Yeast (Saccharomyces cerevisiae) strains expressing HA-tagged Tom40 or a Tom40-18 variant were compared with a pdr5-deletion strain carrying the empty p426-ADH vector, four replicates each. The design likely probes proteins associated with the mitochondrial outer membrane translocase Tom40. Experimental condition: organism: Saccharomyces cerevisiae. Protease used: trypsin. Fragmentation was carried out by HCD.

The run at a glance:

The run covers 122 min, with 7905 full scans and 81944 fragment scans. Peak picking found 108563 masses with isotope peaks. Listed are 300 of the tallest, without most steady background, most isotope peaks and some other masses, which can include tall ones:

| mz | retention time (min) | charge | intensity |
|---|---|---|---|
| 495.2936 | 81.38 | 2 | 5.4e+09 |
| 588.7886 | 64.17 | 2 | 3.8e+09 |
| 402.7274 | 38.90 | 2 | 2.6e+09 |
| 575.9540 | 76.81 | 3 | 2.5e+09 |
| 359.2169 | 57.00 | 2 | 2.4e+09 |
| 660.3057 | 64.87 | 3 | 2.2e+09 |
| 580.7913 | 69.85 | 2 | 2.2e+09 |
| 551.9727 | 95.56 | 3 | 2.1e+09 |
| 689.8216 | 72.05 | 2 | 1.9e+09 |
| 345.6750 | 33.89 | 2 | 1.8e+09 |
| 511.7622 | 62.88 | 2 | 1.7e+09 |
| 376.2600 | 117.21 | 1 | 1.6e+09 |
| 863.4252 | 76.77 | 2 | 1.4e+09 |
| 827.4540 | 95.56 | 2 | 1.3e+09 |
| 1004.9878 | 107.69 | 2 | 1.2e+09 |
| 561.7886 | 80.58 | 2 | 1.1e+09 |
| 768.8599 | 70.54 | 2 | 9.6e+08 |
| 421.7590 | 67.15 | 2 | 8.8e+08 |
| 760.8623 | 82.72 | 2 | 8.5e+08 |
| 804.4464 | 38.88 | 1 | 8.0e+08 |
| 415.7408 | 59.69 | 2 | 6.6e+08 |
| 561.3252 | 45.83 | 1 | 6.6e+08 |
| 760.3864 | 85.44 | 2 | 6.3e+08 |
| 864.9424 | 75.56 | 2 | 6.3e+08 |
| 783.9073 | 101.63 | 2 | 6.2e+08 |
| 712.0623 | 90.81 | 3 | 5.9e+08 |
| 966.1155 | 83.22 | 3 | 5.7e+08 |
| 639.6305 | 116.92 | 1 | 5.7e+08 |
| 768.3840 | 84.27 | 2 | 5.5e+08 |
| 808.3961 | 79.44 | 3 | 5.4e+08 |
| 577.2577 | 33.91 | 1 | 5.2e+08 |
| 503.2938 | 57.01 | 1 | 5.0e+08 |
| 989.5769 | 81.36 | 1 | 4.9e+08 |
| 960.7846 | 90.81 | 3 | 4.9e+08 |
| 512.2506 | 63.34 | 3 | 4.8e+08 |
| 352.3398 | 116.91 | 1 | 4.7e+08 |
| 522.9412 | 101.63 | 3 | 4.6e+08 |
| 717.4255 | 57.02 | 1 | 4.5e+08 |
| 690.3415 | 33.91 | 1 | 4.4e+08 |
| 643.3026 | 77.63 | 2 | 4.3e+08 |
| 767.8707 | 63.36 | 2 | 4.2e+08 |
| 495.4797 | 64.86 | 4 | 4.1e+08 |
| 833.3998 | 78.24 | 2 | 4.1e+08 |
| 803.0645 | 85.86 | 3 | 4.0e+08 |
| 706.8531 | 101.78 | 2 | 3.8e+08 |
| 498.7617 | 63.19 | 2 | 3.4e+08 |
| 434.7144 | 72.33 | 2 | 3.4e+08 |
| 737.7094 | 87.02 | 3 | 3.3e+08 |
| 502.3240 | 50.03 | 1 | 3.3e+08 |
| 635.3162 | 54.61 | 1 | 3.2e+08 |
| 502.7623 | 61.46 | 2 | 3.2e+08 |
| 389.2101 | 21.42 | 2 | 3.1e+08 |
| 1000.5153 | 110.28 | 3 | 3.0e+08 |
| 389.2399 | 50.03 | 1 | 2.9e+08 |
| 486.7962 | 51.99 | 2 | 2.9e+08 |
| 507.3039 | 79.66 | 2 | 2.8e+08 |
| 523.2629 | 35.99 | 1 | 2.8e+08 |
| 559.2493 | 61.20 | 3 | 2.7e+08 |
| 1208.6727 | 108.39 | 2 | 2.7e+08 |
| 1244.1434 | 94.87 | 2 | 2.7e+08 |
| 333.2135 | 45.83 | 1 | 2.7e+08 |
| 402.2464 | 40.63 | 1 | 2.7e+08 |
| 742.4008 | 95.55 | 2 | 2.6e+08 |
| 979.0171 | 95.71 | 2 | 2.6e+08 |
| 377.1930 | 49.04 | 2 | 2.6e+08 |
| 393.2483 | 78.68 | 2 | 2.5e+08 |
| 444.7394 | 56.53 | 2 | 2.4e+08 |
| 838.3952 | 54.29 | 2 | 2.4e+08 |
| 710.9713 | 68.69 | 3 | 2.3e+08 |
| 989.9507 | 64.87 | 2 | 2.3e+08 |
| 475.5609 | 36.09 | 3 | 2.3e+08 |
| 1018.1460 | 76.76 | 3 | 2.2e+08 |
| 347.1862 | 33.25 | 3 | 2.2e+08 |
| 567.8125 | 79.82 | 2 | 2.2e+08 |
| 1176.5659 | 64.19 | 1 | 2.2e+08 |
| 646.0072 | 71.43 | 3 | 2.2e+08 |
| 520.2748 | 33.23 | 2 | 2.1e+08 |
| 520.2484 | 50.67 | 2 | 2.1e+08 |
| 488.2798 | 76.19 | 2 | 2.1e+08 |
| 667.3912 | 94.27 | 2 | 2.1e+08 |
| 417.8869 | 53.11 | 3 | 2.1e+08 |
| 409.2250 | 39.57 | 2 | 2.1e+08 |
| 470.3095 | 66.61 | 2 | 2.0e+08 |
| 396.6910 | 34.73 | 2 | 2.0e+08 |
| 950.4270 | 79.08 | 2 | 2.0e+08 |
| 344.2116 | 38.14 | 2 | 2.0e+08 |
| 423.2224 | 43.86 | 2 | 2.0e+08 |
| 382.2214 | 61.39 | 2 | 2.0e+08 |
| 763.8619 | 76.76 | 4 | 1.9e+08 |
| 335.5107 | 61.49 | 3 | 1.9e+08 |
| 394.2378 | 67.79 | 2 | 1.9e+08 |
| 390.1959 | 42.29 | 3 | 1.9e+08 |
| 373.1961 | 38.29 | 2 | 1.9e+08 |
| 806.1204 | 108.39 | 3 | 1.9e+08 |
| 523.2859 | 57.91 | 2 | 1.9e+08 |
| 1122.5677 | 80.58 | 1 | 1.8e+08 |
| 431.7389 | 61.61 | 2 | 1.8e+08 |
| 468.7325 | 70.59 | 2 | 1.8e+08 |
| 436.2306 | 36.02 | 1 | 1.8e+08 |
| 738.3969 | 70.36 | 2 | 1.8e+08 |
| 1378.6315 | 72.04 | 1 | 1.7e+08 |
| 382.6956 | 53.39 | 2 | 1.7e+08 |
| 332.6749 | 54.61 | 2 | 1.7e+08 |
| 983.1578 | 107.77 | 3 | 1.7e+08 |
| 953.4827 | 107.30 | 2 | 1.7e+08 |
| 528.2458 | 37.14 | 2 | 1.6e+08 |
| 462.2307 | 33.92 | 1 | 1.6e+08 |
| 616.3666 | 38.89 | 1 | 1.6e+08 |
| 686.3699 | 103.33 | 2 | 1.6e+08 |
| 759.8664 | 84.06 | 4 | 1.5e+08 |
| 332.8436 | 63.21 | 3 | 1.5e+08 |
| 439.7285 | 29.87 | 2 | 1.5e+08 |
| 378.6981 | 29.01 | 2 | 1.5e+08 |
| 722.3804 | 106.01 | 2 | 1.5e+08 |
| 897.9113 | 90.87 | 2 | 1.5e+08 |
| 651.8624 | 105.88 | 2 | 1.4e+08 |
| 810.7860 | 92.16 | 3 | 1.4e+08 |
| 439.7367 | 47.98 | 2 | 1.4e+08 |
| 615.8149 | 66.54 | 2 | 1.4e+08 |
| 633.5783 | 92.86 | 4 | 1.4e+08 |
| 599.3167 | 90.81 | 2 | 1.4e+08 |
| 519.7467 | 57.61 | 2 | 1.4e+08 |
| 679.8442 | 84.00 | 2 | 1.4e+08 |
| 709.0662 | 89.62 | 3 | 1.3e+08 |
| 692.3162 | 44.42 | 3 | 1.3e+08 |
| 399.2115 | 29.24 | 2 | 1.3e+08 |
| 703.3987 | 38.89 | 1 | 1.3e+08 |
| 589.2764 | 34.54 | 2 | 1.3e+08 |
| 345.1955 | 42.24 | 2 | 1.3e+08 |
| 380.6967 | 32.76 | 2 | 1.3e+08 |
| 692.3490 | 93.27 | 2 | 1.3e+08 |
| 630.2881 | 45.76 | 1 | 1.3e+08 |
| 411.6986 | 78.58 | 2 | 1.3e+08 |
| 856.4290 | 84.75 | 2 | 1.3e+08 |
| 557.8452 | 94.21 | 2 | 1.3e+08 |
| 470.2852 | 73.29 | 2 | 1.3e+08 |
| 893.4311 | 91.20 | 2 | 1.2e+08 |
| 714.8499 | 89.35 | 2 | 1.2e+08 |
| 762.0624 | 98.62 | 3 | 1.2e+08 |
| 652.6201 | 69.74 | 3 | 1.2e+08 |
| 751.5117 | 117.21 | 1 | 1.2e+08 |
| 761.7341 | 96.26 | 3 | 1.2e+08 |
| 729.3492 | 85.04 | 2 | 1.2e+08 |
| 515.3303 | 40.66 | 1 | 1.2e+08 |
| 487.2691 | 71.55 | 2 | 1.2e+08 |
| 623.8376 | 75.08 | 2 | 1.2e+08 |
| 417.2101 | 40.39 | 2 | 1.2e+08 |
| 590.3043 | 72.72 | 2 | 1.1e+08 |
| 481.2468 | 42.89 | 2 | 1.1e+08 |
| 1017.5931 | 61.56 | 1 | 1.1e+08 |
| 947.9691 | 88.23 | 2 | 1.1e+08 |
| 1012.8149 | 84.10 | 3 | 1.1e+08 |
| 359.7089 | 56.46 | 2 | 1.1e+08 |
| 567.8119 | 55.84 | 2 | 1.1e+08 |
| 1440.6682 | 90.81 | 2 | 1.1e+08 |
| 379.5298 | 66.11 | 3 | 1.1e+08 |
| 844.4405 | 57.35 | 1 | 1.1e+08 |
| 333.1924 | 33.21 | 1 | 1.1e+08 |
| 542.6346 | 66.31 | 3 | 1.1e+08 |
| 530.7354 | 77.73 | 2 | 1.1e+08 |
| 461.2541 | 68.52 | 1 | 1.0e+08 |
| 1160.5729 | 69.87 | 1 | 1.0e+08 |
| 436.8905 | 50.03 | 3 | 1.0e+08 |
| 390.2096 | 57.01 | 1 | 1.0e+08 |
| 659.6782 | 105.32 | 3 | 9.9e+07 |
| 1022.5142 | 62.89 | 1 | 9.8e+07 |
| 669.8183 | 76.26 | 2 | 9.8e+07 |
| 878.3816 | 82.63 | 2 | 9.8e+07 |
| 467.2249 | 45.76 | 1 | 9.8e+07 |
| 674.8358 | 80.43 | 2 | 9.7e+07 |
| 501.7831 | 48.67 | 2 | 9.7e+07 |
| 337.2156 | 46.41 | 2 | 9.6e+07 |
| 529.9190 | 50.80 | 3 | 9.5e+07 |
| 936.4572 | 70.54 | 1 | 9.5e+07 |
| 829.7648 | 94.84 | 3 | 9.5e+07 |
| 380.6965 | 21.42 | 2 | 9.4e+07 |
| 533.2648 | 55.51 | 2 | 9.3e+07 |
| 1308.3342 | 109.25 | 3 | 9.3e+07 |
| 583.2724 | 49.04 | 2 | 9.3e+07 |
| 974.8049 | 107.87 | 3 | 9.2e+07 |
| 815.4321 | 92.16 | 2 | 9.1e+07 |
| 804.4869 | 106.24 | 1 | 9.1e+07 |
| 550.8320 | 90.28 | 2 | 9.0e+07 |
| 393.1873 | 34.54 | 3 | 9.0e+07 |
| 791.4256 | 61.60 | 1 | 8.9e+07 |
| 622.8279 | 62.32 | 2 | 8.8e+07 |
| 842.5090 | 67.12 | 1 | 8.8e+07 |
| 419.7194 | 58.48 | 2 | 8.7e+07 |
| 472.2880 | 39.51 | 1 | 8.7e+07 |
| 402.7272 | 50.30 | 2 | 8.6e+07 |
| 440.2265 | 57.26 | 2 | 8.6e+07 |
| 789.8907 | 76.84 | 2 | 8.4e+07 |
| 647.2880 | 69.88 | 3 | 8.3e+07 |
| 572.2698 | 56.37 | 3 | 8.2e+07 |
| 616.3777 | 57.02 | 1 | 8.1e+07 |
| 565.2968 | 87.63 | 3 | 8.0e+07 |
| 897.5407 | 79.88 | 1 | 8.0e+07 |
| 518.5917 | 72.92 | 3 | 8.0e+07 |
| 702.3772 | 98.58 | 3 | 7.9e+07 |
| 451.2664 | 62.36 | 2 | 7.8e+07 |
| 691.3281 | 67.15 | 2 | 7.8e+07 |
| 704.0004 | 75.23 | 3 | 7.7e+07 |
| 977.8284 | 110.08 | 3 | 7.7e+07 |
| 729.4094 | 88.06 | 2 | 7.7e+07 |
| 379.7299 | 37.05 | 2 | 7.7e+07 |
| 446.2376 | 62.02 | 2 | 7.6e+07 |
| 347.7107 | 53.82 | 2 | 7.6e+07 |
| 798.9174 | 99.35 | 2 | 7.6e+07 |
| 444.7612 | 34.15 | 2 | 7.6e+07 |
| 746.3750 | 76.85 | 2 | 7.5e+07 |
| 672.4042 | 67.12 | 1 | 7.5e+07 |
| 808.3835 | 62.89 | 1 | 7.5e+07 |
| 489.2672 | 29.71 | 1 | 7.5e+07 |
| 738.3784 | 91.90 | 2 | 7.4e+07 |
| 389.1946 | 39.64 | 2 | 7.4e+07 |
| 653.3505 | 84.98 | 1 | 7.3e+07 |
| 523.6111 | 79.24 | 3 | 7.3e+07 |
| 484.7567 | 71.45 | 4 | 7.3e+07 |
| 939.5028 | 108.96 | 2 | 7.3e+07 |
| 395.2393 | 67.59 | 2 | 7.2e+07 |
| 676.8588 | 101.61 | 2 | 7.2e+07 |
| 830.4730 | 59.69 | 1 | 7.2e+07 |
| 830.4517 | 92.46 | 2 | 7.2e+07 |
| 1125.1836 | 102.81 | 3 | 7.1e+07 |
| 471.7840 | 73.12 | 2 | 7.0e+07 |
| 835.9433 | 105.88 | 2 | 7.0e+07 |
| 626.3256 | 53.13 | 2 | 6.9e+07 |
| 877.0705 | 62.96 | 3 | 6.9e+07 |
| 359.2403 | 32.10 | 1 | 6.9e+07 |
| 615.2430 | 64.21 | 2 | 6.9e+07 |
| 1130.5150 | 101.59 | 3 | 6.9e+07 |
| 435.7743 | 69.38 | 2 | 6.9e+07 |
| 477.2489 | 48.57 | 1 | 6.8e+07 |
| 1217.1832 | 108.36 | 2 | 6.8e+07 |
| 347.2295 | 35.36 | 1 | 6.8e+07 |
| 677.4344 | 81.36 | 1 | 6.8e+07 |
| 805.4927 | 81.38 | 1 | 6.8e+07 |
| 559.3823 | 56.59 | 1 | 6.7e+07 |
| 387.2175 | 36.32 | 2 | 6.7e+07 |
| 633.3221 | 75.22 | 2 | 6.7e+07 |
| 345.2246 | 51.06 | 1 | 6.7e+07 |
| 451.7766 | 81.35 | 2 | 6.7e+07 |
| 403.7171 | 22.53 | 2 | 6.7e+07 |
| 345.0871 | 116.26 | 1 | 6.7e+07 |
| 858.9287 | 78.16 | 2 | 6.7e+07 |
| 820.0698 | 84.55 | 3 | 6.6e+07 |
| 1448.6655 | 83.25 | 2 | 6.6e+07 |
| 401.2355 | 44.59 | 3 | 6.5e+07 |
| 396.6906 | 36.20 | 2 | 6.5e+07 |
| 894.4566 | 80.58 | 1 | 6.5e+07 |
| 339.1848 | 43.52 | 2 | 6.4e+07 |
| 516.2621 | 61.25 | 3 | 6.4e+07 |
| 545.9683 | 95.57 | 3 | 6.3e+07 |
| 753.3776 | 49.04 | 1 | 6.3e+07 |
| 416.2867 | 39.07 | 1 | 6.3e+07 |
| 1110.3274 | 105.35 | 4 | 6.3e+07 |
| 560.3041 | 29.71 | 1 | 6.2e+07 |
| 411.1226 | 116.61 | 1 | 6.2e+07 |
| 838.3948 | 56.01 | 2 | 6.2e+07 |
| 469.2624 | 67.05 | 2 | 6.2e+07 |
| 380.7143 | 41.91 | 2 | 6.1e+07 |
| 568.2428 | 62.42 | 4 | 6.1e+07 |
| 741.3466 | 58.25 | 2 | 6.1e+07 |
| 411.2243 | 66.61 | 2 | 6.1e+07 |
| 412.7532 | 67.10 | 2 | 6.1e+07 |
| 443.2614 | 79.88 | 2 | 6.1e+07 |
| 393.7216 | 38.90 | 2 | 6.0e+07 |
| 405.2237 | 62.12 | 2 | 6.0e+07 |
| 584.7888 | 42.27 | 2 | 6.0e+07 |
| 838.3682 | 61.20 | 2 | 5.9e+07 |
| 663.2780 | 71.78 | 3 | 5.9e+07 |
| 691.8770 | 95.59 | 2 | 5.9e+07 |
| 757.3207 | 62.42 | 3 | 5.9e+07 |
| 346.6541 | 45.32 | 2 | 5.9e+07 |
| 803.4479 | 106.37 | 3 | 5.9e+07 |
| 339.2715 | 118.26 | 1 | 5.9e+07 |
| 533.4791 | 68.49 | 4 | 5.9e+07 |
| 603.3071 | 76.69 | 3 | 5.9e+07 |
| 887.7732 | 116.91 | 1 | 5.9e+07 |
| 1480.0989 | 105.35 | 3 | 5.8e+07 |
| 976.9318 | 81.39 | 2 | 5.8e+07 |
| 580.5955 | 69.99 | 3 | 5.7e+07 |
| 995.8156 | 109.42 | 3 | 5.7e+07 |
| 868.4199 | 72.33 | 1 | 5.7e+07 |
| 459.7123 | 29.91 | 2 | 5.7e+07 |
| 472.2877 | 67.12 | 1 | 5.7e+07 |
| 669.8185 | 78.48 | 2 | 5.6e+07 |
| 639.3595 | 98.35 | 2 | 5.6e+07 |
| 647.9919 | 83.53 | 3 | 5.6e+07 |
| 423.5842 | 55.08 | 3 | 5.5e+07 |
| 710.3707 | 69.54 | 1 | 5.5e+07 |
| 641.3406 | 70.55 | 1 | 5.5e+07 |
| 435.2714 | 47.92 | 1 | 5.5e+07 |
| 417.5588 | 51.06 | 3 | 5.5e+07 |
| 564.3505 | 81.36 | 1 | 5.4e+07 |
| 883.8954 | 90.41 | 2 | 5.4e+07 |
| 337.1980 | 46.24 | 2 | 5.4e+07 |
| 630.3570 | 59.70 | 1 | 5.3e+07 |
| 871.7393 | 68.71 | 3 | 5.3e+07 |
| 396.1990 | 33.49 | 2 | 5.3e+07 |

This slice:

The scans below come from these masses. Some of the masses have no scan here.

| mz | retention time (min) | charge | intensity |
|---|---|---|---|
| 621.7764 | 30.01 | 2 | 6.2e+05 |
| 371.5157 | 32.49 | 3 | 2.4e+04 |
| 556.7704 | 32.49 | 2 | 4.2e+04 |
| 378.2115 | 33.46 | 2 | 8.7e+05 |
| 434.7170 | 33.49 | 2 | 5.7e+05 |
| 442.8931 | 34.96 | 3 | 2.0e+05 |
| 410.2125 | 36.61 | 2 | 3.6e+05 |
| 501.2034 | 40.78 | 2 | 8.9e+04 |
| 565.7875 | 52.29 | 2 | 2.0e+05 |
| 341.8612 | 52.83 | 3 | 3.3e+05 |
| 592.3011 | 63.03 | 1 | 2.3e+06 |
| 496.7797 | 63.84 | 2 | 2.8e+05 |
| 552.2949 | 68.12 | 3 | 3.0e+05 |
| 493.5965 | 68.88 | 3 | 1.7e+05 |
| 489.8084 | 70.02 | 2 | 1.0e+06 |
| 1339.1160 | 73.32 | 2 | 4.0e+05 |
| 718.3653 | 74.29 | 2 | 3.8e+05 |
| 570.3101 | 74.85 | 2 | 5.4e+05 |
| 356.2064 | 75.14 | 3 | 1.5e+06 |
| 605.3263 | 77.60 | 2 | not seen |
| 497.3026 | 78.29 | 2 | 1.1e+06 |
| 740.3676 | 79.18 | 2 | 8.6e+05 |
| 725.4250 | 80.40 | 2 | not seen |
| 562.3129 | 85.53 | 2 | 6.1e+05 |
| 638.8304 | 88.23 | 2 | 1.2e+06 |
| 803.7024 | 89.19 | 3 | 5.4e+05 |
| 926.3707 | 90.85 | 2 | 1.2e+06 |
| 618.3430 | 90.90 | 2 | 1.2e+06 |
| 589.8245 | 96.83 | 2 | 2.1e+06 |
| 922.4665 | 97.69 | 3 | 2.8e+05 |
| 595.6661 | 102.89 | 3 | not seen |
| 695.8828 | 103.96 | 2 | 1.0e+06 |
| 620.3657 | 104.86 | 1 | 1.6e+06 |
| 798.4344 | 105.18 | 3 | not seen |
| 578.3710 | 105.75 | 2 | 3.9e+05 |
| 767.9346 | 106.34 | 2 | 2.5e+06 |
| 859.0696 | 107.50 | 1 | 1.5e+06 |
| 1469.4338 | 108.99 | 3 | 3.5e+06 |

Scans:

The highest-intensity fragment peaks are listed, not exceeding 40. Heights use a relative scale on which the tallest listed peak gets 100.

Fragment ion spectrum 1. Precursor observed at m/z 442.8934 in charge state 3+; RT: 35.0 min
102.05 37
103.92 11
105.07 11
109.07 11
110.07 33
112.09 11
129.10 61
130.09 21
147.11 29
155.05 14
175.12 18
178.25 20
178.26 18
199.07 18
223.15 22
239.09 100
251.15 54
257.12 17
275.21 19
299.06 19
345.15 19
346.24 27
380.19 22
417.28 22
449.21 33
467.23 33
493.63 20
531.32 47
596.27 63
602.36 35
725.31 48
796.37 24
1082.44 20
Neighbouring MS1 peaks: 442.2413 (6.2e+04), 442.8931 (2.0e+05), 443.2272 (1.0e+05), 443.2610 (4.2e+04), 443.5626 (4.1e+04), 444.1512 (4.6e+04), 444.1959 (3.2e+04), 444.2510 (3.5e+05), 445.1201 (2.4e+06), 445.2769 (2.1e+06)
Candidate peptides:
* HLESEEANAAKK - 0.99
Assigned peaks:
596.27 b5
129.10 y1-H2O
251.15 b2
725.31 b6
531.32 y5
102.05 imm(E)
602.36 y6
110.07 imm(H)
467.23 b4
449.21 b4-H2O
147.11 y1
346.24 y3
223.15 a2
380.19 b3
417.28 y4
130.09 y1-NH3
275.21 y2
257.12 int. ANA

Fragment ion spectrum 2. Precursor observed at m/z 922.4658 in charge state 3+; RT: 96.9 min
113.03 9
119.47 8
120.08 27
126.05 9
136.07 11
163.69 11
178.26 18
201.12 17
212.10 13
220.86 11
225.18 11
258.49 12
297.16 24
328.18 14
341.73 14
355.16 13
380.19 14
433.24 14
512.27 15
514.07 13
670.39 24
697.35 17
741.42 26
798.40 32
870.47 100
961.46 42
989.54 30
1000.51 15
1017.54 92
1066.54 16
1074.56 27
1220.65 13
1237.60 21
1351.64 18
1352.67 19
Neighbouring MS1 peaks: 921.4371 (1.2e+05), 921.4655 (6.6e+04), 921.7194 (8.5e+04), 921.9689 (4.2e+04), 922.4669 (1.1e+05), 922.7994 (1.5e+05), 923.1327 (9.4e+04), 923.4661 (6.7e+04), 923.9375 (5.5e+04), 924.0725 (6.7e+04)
Candidate peptides:
* RIDTLAAEFPAQTNYLYTTYNATK - 0.90
Assigned peaks:
870.47 b8
1017.54 b9
961.46 y8
798.40 y7
989.54 a9
120.08 imm(F)
1074.56 y9
741.42 b7
670.39 b6
297.16 int. PAQ
1237.60 y10
1351.64 y11
697.35 y6
1000.51 b9-NH3
433.24 y4
136.07 imm(Y)

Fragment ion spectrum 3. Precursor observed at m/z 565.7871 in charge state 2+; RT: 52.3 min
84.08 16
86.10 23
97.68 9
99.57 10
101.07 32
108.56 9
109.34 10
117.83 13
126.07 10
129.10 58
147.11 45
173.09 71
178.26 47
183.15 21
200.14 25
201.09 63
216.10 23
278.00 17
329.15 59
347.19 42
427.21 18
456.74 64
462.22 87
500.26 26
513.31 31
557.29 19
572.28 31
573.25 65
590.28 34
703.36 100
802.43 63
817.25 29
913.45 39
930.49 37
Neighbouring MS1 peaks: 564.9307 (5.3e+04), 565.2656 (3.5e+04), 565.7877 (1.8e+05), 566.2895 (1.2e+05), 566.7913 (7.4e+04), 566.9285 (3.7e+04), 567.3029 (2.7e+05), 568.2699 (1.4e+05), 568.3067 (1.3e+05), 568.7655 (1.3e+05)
Candidate peptides:
* AEQVLQN[Deamidated]AEK - 0.99
Assigned peaks:
703.36 y6
462.22 y4
173.09 a2
573.25 y5-NH3
456.74 y8-H2O++
201.09 b2
802.43 y7
329.15 b3
129.10 y1-H2O
147.11 y1
347.19 y3
913.45 y8-NH3
930.49 y8
590.28 y5
101.07 imm(Q)
86.10 imm(L/I)
84.08 imm(K-NH3)

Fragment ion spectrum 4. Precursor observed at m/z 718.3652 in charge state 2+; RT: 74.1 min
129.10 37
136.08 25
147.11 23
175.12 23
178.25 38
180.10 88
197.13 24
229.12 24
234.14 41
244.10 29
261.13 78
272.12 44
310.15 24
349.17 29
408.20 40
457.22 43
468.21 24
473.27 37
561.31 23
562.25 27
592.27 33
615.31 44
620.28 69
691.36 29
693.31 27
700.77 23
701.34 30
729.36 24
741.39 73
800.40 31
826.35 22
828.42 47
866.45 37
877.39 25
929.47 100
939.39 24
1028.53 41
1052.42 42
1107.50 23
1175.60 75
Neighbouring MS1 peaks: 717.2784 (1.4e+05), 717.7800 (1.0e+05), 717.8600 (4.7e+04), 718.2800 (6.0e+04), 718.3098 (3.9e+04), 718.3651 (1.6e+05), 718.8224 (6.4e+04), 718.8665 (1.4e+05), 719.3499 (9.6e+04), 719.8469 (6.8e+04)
Candidate peptides:
* LM[Oxidation]FVTSPGNPTGAK - 0.99
Assigned peaks:
929.47 y10
261.13 b2
1175.60 y12
741.39 y8
828.42 y9
1028.53 y11
408.20 b3
473.27 y5
129.10 y1-H2O
197.13 b2-CH4SO
147.11 y1

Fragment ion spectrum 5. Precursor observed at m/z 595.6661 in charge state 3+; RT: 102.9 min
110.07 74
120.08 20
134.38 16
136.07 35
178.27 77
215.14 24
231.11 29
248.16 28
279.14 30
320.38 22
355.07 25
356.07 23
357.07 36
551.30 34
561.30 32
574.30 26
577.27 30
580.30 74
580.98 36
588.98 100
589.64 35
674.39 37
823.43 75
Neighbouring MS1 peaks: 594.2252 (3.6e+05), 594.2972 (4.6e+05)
Candidate peptides: no peptide assigned

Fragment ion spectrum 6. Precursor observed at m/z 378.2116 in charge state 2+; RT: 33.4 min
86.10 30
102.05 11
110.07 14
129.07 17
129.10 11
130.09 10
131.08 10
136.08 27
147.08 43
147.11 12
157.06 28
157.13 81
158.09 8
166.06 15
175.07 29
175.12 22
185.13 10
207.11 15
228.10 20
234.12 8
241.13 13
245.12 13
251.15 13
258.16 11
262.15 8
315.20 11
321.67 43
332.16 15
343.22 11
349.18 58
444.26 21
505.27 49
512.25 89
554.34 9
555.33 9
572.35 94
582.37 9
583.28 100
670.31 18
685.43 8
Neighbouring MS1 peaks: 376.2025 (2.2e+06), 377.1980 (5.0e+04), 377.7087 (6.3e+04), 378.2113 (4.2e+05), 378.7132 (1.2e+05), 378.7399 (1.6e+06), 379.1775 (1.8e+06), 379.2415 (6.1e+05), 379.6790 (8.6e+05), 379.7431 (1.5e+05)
Candidate peptides:
* IHGVSSR - 0.99
Assigned peaks:
349.18 y3
505.27 y5
321.67 y6++
86.10 imm(L/I)
175.12 y1
332.16 y3-NH3
110.07 imm(H)
251.15 b2
245.12 y2-NH3
158.09 y1-NH3
262.15 y2

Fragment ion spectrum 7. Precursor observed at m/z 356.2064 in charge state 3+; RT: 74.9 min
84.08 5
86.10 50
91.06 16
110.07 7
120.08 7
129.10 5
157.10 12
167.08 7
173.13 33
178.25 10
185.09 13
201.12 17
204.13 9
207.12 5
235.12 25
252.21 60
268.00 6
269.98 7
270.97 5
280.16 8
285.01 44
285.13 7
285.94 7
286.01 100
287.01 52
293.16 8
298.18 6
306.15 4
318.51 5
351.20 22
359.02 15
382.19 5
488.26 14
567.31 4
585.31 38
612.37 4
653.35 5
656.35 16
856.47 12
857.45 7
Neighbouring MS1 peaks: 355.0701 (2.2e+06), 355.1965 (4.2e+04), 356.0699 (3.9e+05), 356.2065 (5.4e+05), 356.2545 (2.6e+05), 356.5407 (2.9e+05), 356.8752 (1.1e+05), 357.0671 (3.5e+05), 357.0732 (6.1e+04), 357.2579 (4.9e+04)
Candidate peptides:
* IPSLAPHFGK - 0.99
Assigned peaks:
86.10 imm(L/I)
585.31 y5
351.20 y3
656.35 y6
488.26 y4
856.47 y8
204.13 y2
280.16 b3-H2O
293.16 y5++
110.07 imm(H)
120.08 imm(F)
298.18 b3
84.08 imm(K-NH3)
129.10 y1-H2O
382.19 int. PHF

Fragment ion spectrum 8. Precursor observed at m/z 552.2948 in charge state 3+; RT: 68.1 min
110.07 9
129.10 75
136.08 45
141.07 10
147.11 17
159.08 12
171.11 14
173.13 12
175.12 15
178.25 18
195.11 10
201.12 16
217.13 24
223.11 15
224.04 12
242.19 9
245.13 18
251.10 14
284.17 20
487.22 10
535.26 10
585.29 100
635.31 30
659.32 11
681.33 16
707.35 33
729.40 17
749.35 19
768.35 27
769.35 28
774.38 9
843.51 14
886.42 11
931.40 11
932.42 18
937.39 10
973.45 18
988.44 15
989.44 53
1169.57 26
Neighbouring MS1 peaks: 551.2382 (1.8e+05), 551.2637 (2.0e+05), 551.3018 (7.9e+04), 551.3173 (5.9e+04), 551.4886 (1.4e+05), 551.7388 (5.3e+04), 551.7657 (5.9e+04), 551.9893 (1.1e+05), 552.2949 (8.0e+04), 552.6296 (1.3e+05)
Candidate peptides:
* LKPFPVSHNPSFER - 0.99
Assigned peaks:
585.29 y10++
707.35 y12++
635.31 y5
1169.57 y10
749.35 y6
973.45 y8
175.12 y1
886.42 y7
487.22 y8++
242.19 b2
110.07 imm(H)

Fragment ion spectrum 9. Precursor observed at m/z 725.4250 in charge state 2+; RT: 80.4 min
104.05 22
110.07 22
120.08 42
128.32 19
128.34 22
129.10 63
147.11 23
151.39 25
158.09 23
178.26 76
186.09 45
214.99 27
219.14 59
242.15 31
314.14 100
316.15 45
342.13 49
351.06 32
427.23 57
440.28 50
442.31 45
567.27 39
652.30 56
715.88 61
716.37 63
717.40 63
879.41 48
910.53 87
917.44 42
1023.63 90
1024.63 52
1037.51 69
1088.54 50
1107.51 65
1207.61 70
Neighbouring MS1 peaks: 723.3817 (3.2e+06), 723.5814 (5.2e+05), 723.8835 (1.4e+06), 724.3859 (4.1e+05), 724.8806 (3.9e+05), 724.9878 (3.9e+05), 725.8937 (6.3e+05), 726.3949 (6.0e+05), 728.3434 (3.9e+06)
Candidate peptides:
* NAAGLIGDAPKPVVK - 0.85
* another sequence or form - 0.15
Assigned peaks:
1023.63 y10
910.53 y9
129.10 y1-H2O
427.23 b5
186.09 b2
442.31 y4
242.15 int. AGL
158.09 a2
147.11 y1

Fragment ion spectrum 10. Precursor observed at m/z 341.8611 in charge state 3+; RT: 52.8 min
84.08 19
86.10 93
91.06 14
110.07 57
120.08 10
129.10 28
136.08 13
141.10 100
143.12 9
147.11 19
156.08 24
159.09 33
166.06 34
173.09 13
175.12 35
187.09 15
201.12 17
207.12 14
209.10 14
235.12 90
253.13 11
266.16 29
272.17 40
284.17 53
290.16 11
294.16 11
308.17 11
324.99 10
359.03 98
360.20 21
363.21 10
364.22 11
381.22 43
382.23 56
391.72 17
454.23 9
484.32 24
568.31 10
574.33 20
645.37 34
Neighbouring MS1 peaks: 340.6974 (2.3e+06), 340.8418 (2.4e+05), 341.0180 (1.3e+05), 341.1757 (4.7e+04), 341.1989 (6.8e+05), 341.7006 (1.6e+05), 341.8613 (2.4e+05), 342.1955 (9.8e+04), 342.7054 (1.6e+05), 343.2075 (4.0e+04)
Candidate peptides:
* AGIHATLNAR - 0.99
Assigned peaks:
86.10 imm(L/I)
110.07 imm(H)
175.12 y1
645.37 y6
360.20 y3
574.33 y5
391.72 y7++
308.17 int. GIH

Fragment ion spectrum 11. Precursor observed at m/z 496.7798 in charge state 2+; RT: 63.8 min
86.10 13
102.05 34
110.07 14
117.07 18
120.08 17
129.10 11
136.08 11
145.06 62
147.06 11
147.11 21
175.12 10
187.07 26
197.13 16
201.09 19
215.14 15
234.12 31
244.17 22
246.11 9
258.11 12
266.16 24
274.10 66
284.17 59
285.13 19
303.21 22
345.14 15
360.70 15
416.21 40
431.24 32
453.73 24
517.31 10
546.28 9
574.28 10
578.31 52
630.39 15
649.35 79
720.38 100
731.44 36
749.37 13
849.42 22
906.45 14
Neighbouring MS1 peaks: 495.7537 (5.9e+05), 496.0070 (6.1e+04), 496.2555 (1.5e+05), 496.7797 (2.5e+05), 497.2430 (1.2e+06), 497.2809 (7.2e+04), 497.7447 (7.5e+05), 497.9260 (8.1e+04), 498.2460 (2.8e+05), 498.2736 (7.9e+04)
Candidate peptides:
* NFTLVDKR - 0.99
Assigned peaks:
731.44 y6
431.24 y7-NH3++
234.12 a2
303.21 y2
120.08 imm(F)
630.39 y5
86.10 imm(L/I)
517.31 y4
175.12 y1
Further peaks fit a co-eluting peptide: SGEAAFFHK, charge 2, m/z 497.24; its peaks: b2 145.06, y1 147.11, b3 274.10, y2 284.17, b4 345.14, y4 578.31, y5 649.35, y6 720.38, y7 849.42, y8 906.45

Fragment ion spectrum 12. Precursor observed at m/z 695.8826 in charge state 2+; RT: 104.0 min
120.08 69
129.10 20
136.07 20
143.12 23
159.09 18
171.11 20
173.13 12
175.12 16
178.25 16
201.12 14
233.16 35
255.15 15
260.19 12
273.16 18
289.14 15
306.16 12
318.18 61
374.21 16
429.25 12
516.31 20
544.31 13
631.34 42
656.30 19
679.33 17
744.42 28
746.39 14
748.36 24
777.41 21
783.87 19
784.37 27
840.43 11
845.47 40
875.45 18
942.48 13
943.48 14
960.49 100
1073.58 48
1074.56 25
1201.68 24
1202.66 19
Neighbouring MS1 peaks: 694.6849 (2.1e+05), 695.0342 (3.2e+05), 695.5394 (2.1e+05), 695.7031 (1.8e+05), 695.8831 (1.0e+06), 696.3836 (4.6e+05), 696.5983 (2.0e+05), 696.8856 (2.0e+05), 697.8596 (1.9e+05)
Candidate peptides:
* GLFLDTLDANALK - 0.99
Assigned peaks:
960.49 y9
120.08 imm(F)
318.18 b3
1073.58 y10
631.34 y6
845.47 y8
744.42 y7
143.12 a2
129.10 y1-H2O
516.31 y5
171.11 b2
875.45 b8
943.48 y9-NH3
942.48 y9-H2O
260.19 y2

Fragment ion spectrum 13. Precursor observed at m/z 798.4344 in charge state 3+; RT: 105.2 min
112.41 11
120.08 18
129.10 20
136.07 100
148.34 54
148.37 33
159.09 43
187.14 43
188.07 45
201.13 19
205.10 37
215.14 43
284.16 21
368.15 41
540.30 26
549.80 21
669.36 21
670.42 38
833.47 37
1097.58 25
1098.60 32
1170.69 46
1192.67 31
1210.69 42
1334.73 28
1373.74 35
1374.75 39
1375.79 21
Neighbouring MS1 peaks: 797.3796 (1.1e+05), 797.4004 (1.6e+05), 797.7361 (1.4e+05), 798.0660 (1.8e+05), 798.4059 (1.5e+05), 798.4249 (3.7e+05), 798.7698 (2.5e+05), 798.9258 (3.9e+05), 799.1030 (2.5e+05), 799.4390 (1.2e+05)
Candidate peptides: not identified

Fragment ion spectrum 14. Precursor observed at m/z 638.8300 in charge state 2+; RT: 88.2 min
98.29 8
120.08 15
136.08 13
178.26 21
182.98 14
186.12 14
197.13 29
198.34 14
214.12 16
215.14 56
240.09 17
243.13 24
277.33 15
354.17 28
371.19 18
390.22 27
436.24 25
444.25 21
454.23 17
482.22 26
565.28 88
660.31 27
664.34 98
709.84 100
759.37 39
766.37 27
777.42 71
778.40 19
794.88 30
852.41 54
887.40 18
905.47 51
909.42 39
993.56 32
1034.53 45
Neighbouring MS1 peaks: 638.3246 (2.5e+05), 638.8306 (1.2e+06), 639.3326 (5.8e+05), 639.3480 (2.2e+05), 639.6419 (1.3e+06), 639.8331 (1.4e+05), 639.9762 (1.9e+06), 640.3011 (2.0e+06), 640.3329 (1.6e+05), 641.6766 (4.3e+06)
Candidate peptides:
* ELEQLVEFNR - 0.99
Assigned peaks:
664.34 y5
565.28 y4
777.42 y6
215.14 a2
905.47 y7
1034.53 y8
354.17 b3-H2O
482.22 b4-H2O
436.24 y3
243.13 b2
444.25 y7-H2O++
371.19 int. LEQ
120.08 imm(F)

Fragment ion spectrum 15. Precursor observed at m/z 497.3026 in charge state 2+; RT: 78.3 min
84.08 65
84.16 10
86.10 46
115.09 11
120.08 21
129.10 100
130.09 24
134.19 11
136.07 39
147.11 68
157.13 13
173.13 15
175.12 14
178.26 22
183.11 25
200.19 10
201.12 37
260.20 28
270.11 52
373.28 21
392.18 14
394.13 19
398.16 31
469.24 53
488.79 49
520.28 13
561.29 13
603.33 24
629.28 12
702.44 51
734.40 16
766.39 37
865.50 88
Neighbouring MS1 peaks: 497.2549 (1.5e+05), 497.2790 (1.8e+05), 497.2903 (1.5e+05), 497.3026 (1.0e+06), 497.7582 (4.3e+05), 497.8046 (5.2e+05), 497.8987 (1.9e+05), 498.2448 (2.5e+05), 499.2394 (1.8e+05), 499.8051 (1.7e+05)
Candidate peptides:
* KYDLTLLK - 0.99
Assigned peaks:
129.10 y1-H2O
865.50 y7
147.11 y1
84.08 imm(K-NH3)
702.44 y6
488.79 p-NH3++
86.10 imm(L/I)
136.07 imm(Y)
260.20 y2
130.09 y1-NH3
373.28 y3
734.40 b6
392.18 int. YDL
520.28 b4

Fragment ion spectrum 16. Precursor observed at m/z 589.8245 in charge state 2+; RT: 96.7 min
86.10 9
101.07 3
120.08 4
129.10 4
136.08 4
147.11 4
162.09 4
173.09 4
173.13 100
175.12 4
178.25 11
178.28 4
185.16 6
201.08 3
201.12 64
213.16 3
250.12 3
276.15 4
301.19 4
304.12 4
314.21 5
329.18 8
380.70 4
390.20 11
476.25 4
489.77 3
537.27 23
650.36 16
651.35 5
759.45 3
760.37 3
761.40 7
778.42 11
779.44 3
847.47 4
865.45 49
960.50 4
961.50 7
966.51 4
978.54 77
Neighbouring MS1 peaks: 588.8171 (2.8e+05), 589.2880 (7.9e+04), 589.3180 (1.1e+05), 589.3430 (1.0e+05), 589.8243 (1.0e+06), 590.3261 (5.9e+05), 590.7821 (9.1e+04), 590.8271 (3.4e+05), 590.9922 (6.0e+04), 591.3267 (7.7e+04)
Candidate peptides:
* TVLSQIFNEK - 0.99
Assigned peaks:
173.13 a2
978.54 y8
201.12 b2
865.45 y7
537.27 y4
650.36 y5
778.42 y6
390.20 y3
86.10 imm(L/I)
761.40 y6-NH3
961.50 y8-NH3
314.21 b3
476.25 int. SQIF
147.11 y1
380.70 y6-H2O++
120.08 imm(F)
101.07 imm(Q)
213.16 int. VL
489.77 y8++

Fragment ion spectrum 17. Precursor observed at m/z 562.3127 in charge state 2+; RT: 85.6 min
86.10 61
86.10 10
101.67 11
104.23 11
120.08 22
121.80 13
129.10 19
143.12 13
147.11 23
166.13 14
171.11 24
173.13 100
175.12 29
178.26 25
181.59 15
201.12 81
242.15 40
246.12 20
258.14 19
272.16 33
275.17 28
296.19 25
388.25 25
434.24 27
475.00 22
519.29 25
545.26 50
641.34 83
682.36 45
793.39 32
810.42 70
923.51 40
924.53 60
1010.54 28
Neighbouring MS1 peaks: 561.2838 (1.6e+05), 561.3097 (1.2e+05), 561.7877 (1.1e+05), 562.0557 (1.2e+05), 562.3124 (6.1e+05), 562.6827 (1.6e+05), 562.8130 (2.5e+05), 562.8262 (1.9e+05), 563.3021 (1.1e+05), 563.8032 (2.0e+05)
Candidate peptides:
* LSIQYMIQK - 0.99
Assigned peaks:
173.13 a2
201.12 b2
810.42 y6
86.10 imm(L/I)
682.36 y5
923.51 y7
242.15 int. IQ
793.39 y6-NH3
1010.54 y8
275.17 y2
388.25 y3
519.29 y4
296.19 b3-H2O
147.11 y1
129.10 y1-H2O
258.14 y2-NH3

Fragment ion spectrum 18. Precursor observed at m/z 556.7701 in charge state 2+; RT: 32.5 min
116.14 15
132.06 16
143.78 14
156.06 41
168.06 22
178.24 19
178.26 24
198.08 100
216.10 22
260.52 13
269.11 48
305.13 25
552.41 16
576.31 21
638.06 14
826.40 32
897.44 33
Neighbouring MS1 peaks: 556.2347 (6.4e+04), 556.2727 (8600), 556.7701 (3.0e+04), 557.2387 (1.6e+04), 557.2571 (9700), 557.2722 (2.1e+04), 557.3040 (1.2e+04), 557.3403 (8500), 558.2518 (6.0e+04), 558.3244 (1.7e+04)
Candidate peptides:
* TNASYEGSKR - 0.90
Assigned peaks:
897.44 y8
826.40 y7
216.10 b2
576.31 y5

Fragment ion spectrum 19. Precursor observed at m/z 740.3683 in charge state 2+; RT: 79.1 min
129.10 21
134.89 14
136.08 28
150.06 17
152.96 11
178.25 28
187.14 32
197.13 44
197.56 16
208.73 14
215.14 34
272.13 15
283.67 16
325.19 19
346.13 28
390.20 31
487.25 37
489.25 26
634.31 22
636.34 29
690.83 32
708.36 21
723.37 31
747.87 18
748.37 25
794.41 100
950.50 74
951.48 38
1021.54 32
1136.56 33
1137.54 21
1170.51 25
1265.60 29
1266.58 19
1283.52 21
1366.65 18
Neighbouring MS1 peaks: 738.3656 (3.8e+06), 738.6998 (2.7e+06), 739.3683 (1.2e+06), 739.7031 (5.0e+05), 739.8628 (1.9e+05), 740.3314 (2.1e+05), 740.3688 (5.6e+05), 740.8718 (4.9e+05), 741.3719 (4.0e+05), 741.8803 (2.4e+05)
Candidate peptides:
* ITEDAGVSAFVNEK - 0.99
Assigned peaks:
794.41 y7
950.50 y9
197.13 b2-H2O
215.14 b2
1136.56 y11
187.14 a2
1021.54 y10
390.20 y3
1265.60 y12
636.34 y5
346.13 int. TED
1366.65 y13

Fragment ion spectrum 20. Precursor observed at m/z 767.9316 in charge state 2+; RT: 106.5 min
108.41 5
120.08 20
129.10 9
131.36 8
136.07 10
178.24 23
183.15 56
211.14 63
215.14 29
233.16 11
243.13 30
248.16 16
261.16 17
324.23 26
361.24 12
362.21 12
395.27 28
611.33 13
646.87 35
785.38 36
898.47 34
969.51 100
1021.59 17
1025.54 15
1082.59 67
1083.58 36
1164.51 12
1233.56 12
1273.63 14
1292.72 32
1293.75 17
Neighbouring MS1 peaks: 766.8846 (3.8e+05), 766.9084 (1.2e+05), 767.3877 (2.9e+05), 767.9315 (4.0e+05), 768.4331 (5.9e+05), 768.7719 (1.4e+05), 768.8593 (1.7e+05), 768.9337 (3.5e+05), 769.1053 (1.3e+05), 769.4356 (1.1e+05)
Candidate peptides:
* IEPLIAIC[+71.0371]SYITK - 0.90
Assigned peaks:
969.51 y8
1082.59 y9
211.14 int. PL
183.15 int. PL-CO
785.38 y6
646.87 y11++
898.47 y7
1292.72 y11
243.13 b2
215.14 a2
395.27 int. PLIA
324.23 int. PLI
248.16 y2
361.24 y3
136.07 imm(Y)
129.10 y1-H2O

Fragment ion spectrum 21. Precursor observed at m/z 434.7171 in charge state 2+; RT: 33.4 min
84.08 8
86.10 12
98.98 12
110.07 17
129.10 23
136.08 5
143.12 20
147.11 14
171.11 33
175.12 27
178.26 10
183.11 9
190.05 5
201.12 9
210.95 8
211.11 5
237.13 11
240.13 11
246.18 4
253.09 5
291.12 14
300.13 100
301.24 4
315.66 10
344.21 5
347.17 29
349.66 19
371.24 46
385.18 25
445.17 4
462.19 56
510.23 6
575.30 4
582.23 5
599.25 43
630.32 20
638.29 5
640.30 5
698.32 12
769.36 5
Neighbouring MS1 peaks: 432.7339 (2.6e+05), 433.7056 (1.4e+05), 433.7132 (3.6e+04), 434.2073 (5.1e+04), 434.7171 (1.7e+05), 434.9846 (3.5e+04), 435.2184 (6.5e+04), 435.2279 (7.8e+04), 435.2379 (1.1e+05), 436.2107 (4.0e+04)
Candidate peptides:
* VAVHN[Deamidated]GDR - 0.98
Assigned peaks:
300.13 y5++
462.19 y4
599.25 y5
171.11 b2
347.17 y3
175.12 y1
385.18 y7++
143.12 a2
349.66 y6++
110.07 imm(H)
291.12 y5-H2O++
698.32 y6
237.13 int. VH
253.09 int. HN[Deamidated]
769.36 y7
582.23 y5-NH3
445.17 y4-NH3

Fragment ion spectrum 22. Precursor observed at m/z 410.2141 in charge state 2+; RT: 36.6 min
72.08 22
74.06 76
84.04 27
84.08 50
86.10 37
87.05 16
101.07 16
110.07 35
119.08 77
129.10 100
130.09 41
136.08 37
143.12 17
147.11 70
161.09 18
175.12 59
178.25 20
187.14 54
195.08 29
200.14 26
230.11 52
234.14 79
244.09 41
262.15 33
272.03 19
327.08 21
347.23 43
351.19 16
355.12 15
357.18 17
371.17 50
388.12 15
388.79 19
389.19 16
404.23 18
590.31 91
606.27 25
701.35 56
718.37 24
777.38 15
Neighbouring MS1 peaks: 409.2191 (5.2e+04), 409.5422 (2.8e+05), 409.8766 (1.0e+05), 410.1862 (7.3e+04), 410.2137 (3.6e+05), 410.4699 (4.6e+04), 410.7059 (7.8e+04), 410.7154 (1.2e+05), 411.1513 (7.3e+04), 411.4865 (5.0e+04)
Candidate peptides:
* TQNELSK - 0.99
Assigned peaks:
129.10 y1-H2O
590.31 y5
234.14 y2
74.06 a1
147.11 y1
701.35 y6-NH3
230.11 b2
84.08 imm(K-NH3)
347.23 y3
130.09 y1-NH3
86.10 imm(L/I)
84.04 imm(E-H2O)
718.37 y6
357.18 int. NEL
101.07 imm(Q)
87.05 imm(N)

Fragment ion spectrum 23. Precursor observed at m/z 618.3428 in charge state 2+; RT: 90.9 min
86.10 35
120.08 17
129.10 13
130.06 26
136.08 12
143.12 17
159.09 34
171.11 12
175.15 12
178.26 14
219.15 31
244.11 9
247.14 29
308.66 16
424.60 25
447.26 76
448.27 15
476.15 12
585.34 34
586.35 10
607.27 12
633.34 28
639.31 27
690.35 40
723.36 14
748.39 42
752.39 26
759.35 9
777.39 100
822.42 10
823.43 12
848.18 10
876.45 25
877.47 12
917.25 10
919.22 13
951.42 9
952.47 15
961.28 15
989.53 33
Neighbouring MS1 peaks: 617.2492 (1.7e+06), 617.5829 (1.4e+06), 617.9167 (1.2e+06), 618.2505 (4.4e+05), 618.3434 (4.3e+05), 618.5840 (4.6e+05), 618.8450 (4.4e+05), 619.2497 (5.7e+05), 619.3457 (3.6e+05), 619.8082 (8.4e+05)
Candidate peptides:
* VFLQYPEALR - 0.90
Assigned peaks:
748.39 b6
86.10 imm(L/I)
585.34 y5
989.53 y8
219.15 a2
247.14 b2
633.34 b5-H2O
876.45 y7
120.08 imm(F)
136.08 imm(Y)

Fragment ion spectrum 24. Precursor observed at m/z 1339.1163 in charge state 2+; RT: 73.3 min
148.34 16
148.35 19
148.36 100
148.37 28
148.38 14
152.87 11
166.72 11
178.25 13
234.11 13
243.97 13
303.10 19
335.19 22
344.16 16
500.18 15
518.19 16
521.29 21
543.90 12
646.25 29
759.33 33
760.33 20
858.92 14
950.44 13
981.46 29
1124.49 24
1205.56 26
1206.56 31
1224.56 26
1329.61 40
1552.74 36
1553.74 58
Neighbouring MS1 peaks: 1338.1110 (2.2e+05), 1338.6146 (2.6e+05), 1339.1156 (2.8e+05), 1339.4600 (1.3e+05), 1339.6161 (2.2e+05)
Candidate peptides: unassigned

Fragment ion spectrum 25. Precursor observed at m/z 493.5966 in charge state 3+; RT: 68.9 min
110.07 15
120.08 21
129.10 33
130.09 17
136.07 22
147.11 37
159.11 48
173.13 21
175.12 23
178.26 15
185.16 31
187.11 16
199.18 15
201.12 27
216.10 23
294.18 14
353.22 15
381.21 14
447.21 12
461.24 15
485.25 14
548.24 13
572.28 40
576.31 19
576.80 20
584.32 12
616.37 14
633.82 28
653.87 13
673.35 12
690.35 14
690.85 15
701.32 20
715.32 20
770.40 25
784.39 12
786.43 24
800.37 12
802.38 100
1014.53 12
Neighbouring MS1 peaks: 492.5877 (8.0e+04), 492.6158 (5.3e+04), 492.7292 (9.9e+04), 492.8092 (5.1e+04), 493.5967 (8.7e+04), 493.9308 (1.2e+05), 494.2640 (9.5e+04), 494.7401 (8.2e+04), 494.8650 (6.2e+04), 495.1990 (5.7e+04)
Candidate peptides:
* VLDHFNHEINIK - 0.99
Assigned peaks:
147.11 y1
129.10 y1-H2O
185.16 a2
633.82 y10++
120.08 imm(F)
576.80 y9++ isotope
576.31 y9++
130.09 y1-NH3
690.85 y11++ isotope
110.07 imm(H)
690.35 y11++
616.37 y5
1014.53 y8

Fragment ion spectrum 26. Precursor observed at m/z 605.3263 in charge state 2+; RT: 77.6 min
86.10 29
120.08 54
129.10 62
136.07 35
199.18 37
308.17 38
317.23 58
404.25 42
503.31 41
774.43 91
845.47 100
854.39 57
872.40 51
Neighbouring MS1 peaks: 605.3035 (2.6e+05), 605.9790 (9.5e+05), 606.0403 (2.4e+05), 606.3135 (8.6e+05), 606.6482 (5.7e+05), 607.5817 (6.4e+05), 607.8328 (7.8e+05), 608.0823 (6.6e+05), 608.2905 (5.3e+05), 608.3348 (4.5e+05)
Candidate peptides:
* KM[Oxidation]SAAEAVKEK isolated at M+2 - 0.50
* another sequence or form - 0.50
Assigned peaks:
845.47 y8
774.43 y7
129.10 y1-H2O
404.25 y3
503.31 y4

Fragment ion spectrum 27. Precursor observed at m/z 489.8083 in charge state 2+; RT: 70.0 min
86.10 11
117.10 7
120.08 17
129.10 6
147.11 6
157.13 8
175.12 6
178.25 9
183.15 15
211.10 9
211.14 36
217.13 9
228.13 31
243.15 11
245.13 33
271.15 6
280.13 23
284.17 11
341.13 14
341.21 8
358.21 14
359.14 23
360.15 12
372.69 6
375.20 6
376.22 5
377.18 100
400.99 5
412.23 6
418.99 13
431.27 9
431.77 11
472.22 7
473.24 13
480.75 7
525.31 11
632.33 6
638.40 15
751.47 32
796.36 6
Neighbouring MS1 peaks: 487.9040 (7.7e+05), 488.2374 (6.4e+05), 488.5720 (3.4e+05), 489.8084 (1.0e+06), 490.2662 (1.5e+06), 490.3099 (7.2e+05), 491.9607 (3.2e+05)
Candidate peptides:
* VQLILQHK - 0.99
Assigned peaks:
751.47 y6
228.13 b2
638.40 y5
431.77 y7-NH3++
284.17 y2
86.10 imm(L/I)
525.31 y4
211.10 b2-NH3
341.21 b3
147.11 y1
412.23 y3
129.10 y1-H2O

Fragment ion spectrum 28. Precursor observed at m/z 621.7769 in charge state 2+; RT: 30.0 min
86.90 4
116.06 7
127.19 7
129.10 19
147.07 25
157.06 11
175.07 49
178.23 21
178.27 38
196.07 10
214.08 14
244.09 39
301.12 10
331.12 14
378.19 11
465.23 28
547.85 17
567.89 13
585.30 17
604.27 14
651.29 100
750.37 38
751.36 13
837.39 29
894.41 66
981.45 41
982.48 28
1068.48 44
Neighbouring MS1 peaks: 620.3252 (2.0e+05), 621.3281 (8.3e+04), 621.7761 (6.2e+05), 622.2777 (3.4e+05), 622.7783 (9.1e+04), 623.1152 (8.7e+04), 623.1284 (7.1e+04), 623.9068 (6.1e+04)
Candidate peptides:
* SSSSGSVGESSSKG - 0.99
Assigned peaks:
651.29 y7
894.41 y10
175.07 b2
1068.48 y12
981.45 y11
244.09 b3-H2O
750.37 y8
837.39 y9
465.23 y5
147.07 a2
331.12 b4-H2O
378.19 y4
157.06 b2-H2O

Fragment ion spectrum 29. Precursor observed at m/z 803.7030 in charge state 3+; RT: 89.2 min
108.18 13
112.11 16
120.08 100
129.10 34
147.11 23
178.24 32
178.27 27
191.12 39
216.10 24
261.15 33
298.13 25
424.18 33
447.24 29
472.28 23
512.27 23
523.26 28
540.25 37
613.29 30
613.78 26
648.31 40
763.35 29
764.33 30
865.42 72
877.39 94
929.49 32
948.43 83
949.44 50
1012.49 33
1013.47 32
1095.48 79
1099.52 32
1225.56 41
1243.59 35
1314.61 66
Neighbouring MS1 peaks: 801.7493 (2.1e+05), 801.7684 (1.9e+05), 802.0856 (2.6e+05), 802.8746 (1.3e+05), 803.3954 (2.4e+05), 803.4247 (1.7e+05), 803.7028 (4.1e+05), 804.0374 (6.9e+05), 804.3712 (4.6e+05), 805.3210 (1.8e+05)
Candidate peptides:
* MGLTHPEVFSSGAFANDSNWNK - 0.99
Assigned peaks:
120.08 imm(F)
877.39 y7
948.43 y8
1095.48 y9
865.42 b8
1314.61 b13
1225.56 b12-H2O
648.31 y5
540.25 b5
1243.59 b12
129.10 y1-H2O
1012.49 b9
261.15 y2
1099.52 b10
764.33 y14-NH3++
613.29 b12-H2O++
447.24 y3
763.35 y6
147.11 y1

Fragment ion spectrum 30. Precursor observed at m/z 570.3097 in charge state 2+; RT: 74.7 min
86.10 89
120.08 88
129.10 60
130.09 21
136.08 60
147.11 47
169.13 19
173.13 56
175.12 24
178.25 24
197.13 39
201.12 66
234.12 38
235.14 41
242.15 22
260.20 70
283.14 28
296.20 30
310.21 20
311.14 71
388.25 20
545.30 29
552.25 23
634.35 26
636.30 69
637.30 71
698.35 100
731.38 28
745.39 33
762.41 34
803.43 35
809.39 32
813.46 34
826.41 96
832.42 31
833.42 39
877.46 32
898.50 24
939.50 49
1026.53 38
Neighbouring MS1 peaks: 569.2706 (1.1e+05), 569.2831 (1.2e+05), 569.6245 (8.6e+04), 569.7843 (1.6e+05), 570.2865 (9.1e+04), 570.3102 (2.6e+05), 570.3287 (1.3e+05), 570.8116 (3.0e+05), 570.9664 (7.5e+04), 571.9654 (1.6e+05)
Compared with scan 17, the neutral mass is about 15.99 Da heavier. Recurring here: scan 17's b2, y1 and y3. Moved by the same mass: that scan's y5 to 698.35, y6 to 826.41, y7 to 939.50, y8 to 1026.53.
Candidate peptides:
* LSIQYM[Oxidation]IQK - 0.98
Assigned peaks:
698.35 y5
826.41 y6
86.10 imm(L/I)
201.12 b2
129.10 y1-H2O
136.08 imm(Y)
173.13 a2
939.50 y7
147.11 y1
1026.53 y8
762.41 y6-CH4SO
809.39 y6-NH3
296.20 b3-H2O
634.35 y5-CH4SO
552.25 int. IQYM[Oxidation]
242.15 int. IQ
130.09 y1-NH3
388.25 y3

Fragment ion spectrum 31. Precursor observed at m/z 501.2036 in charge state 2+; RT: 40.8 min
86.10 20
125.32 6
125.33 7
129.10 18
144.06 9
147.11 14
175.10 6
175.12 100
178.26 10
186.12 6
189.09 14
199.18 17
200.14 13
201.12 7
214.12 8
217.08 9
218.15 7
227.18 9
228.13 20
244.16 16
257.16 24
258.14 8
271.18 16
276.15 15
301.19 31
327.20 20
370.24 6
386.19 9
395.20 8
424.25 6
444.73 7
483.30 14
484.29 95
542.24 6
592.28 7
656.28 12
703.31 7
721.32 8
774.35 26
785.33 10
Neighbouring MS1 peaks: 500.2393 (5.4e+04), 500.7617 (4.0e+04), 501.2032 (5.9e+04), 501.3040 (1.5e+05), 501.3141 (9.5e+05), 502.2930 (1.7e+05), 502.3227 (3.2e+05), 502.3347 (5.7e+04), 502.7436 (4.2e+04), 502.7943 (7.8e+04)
Candidate peptides:
* DTENM[Oxidation]GYR - 0.99
Assigned peaks:
175.12 y1
189.09 a2
656.28 y5
785.33 y6
217.08 b2
395.20 y3
721.32 y6-CH4SO
592.28 y5-CH4SO
542.24 y4

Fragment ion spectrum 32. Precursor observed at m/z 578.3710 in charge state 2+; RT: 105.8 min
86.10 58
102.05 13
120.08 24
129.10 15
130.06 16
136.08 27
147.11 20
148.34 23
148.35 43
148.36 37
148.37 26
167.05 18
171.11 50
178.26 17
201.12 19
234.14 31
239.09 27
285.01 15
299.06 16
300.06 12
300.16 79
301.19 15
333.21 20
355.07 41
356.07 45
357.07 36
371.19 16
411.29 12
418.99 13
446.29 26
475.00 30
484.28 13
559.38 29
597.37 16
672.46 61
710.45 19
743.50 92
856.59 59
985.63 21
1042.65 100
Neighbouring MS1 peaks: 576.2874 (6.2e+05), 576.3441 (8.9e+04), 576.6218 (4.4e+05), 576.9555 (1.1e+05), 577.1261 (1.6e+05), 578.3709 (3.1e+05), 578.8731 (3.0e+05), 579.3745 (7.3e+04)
Candidate peptides:
* IGELALLLVSK - 0.99
Assigned peaks:
1042.65 y10
743.50 y7
300.16 b3
672.46 y6
856.59 y8
86.10 imm(L/I)
171.11 b2
234.14 y2
559.38 y5
446.29 y4
985.63 y9
333.21 y3
147.11 y1
710.45 b7
597.37 b6
371.19 int. GELA
129.10 y1-H2O
102.05 imm(E)
484.28 b5
411.29 int. LALL

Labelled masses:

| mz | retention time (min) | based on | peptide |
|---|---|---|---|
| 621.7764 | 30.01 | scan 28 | SSSSGSVGESSSKG |
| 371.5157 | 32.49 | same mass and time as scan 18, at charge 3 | TNASYEGSKR |
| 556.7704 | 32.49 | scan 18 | TNASYEGSKR |
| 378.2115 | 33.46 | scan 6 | IHGVSSR |
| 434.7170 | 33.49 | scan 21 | VAVHN[Deamidated]GDR |
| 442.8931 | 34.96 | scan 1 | HLESEEANAAKK |
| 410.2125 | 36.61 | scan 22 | TQNELSK |
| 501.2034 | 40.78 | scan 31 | DTENM[Oxidation]GYR |
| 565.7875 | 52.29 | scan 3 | AEQVLQN[Deamidated]AEK |
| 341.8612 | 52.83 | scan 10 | AGIHATLNAR |
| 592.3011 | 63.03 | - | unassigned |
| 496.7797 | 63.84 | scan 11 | NFTLVDKR |
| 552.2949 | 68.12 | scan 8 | LKPFPVSHNPSFER |
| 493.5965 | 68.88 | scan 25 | VLDHFNHEINIK |
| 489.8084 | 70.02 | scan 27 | VQLILQHK |
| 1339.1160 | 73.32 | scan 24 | unassigned |
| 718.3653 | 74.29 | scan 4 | LM[Oxidation]FVTSPGNPTGAK |
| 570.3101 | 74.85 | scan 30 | LSIQYM[Oxidation]IQK |
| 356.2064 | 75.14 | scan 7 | IPSLAPHFGK |
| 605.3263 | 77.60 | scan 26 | KM[Oxidation]SAAEAVKEK isolated at M+2 (uncertain) |
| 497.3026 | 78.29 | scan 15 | KYDLTLLK |
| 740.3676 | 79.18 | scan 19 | ITEDAGVSAFVNEK |
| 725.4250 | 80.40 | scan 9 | NAAGLIGDAPKPVVK |
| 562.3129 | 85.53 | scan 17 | LSIQYMIQK |
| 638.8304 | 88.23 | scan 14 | ELEQLVEFNR |
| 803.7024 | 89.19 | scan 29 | MGLTHPEVFSSGAFANDSNWNK |
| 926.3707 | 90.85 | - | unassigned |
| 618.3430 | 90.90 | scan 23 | VFLQYPEALR |
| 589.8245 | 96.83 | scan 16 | TVLSQIFNEK |
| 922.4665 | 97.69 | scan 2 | RIDTLAAEFPAQTNYLYTTYNATK |
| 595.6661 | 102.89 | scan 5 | unassigned |
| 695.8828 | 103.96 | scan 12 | GLFLDTLDANALK |
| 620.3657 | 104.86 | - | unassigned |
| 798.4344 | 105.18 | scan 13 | unassigned |
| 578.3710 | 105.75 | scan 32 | IGELALLLVSK |
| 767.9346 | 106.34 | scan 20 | IEPLIAIC[+71.0371]SYITK |
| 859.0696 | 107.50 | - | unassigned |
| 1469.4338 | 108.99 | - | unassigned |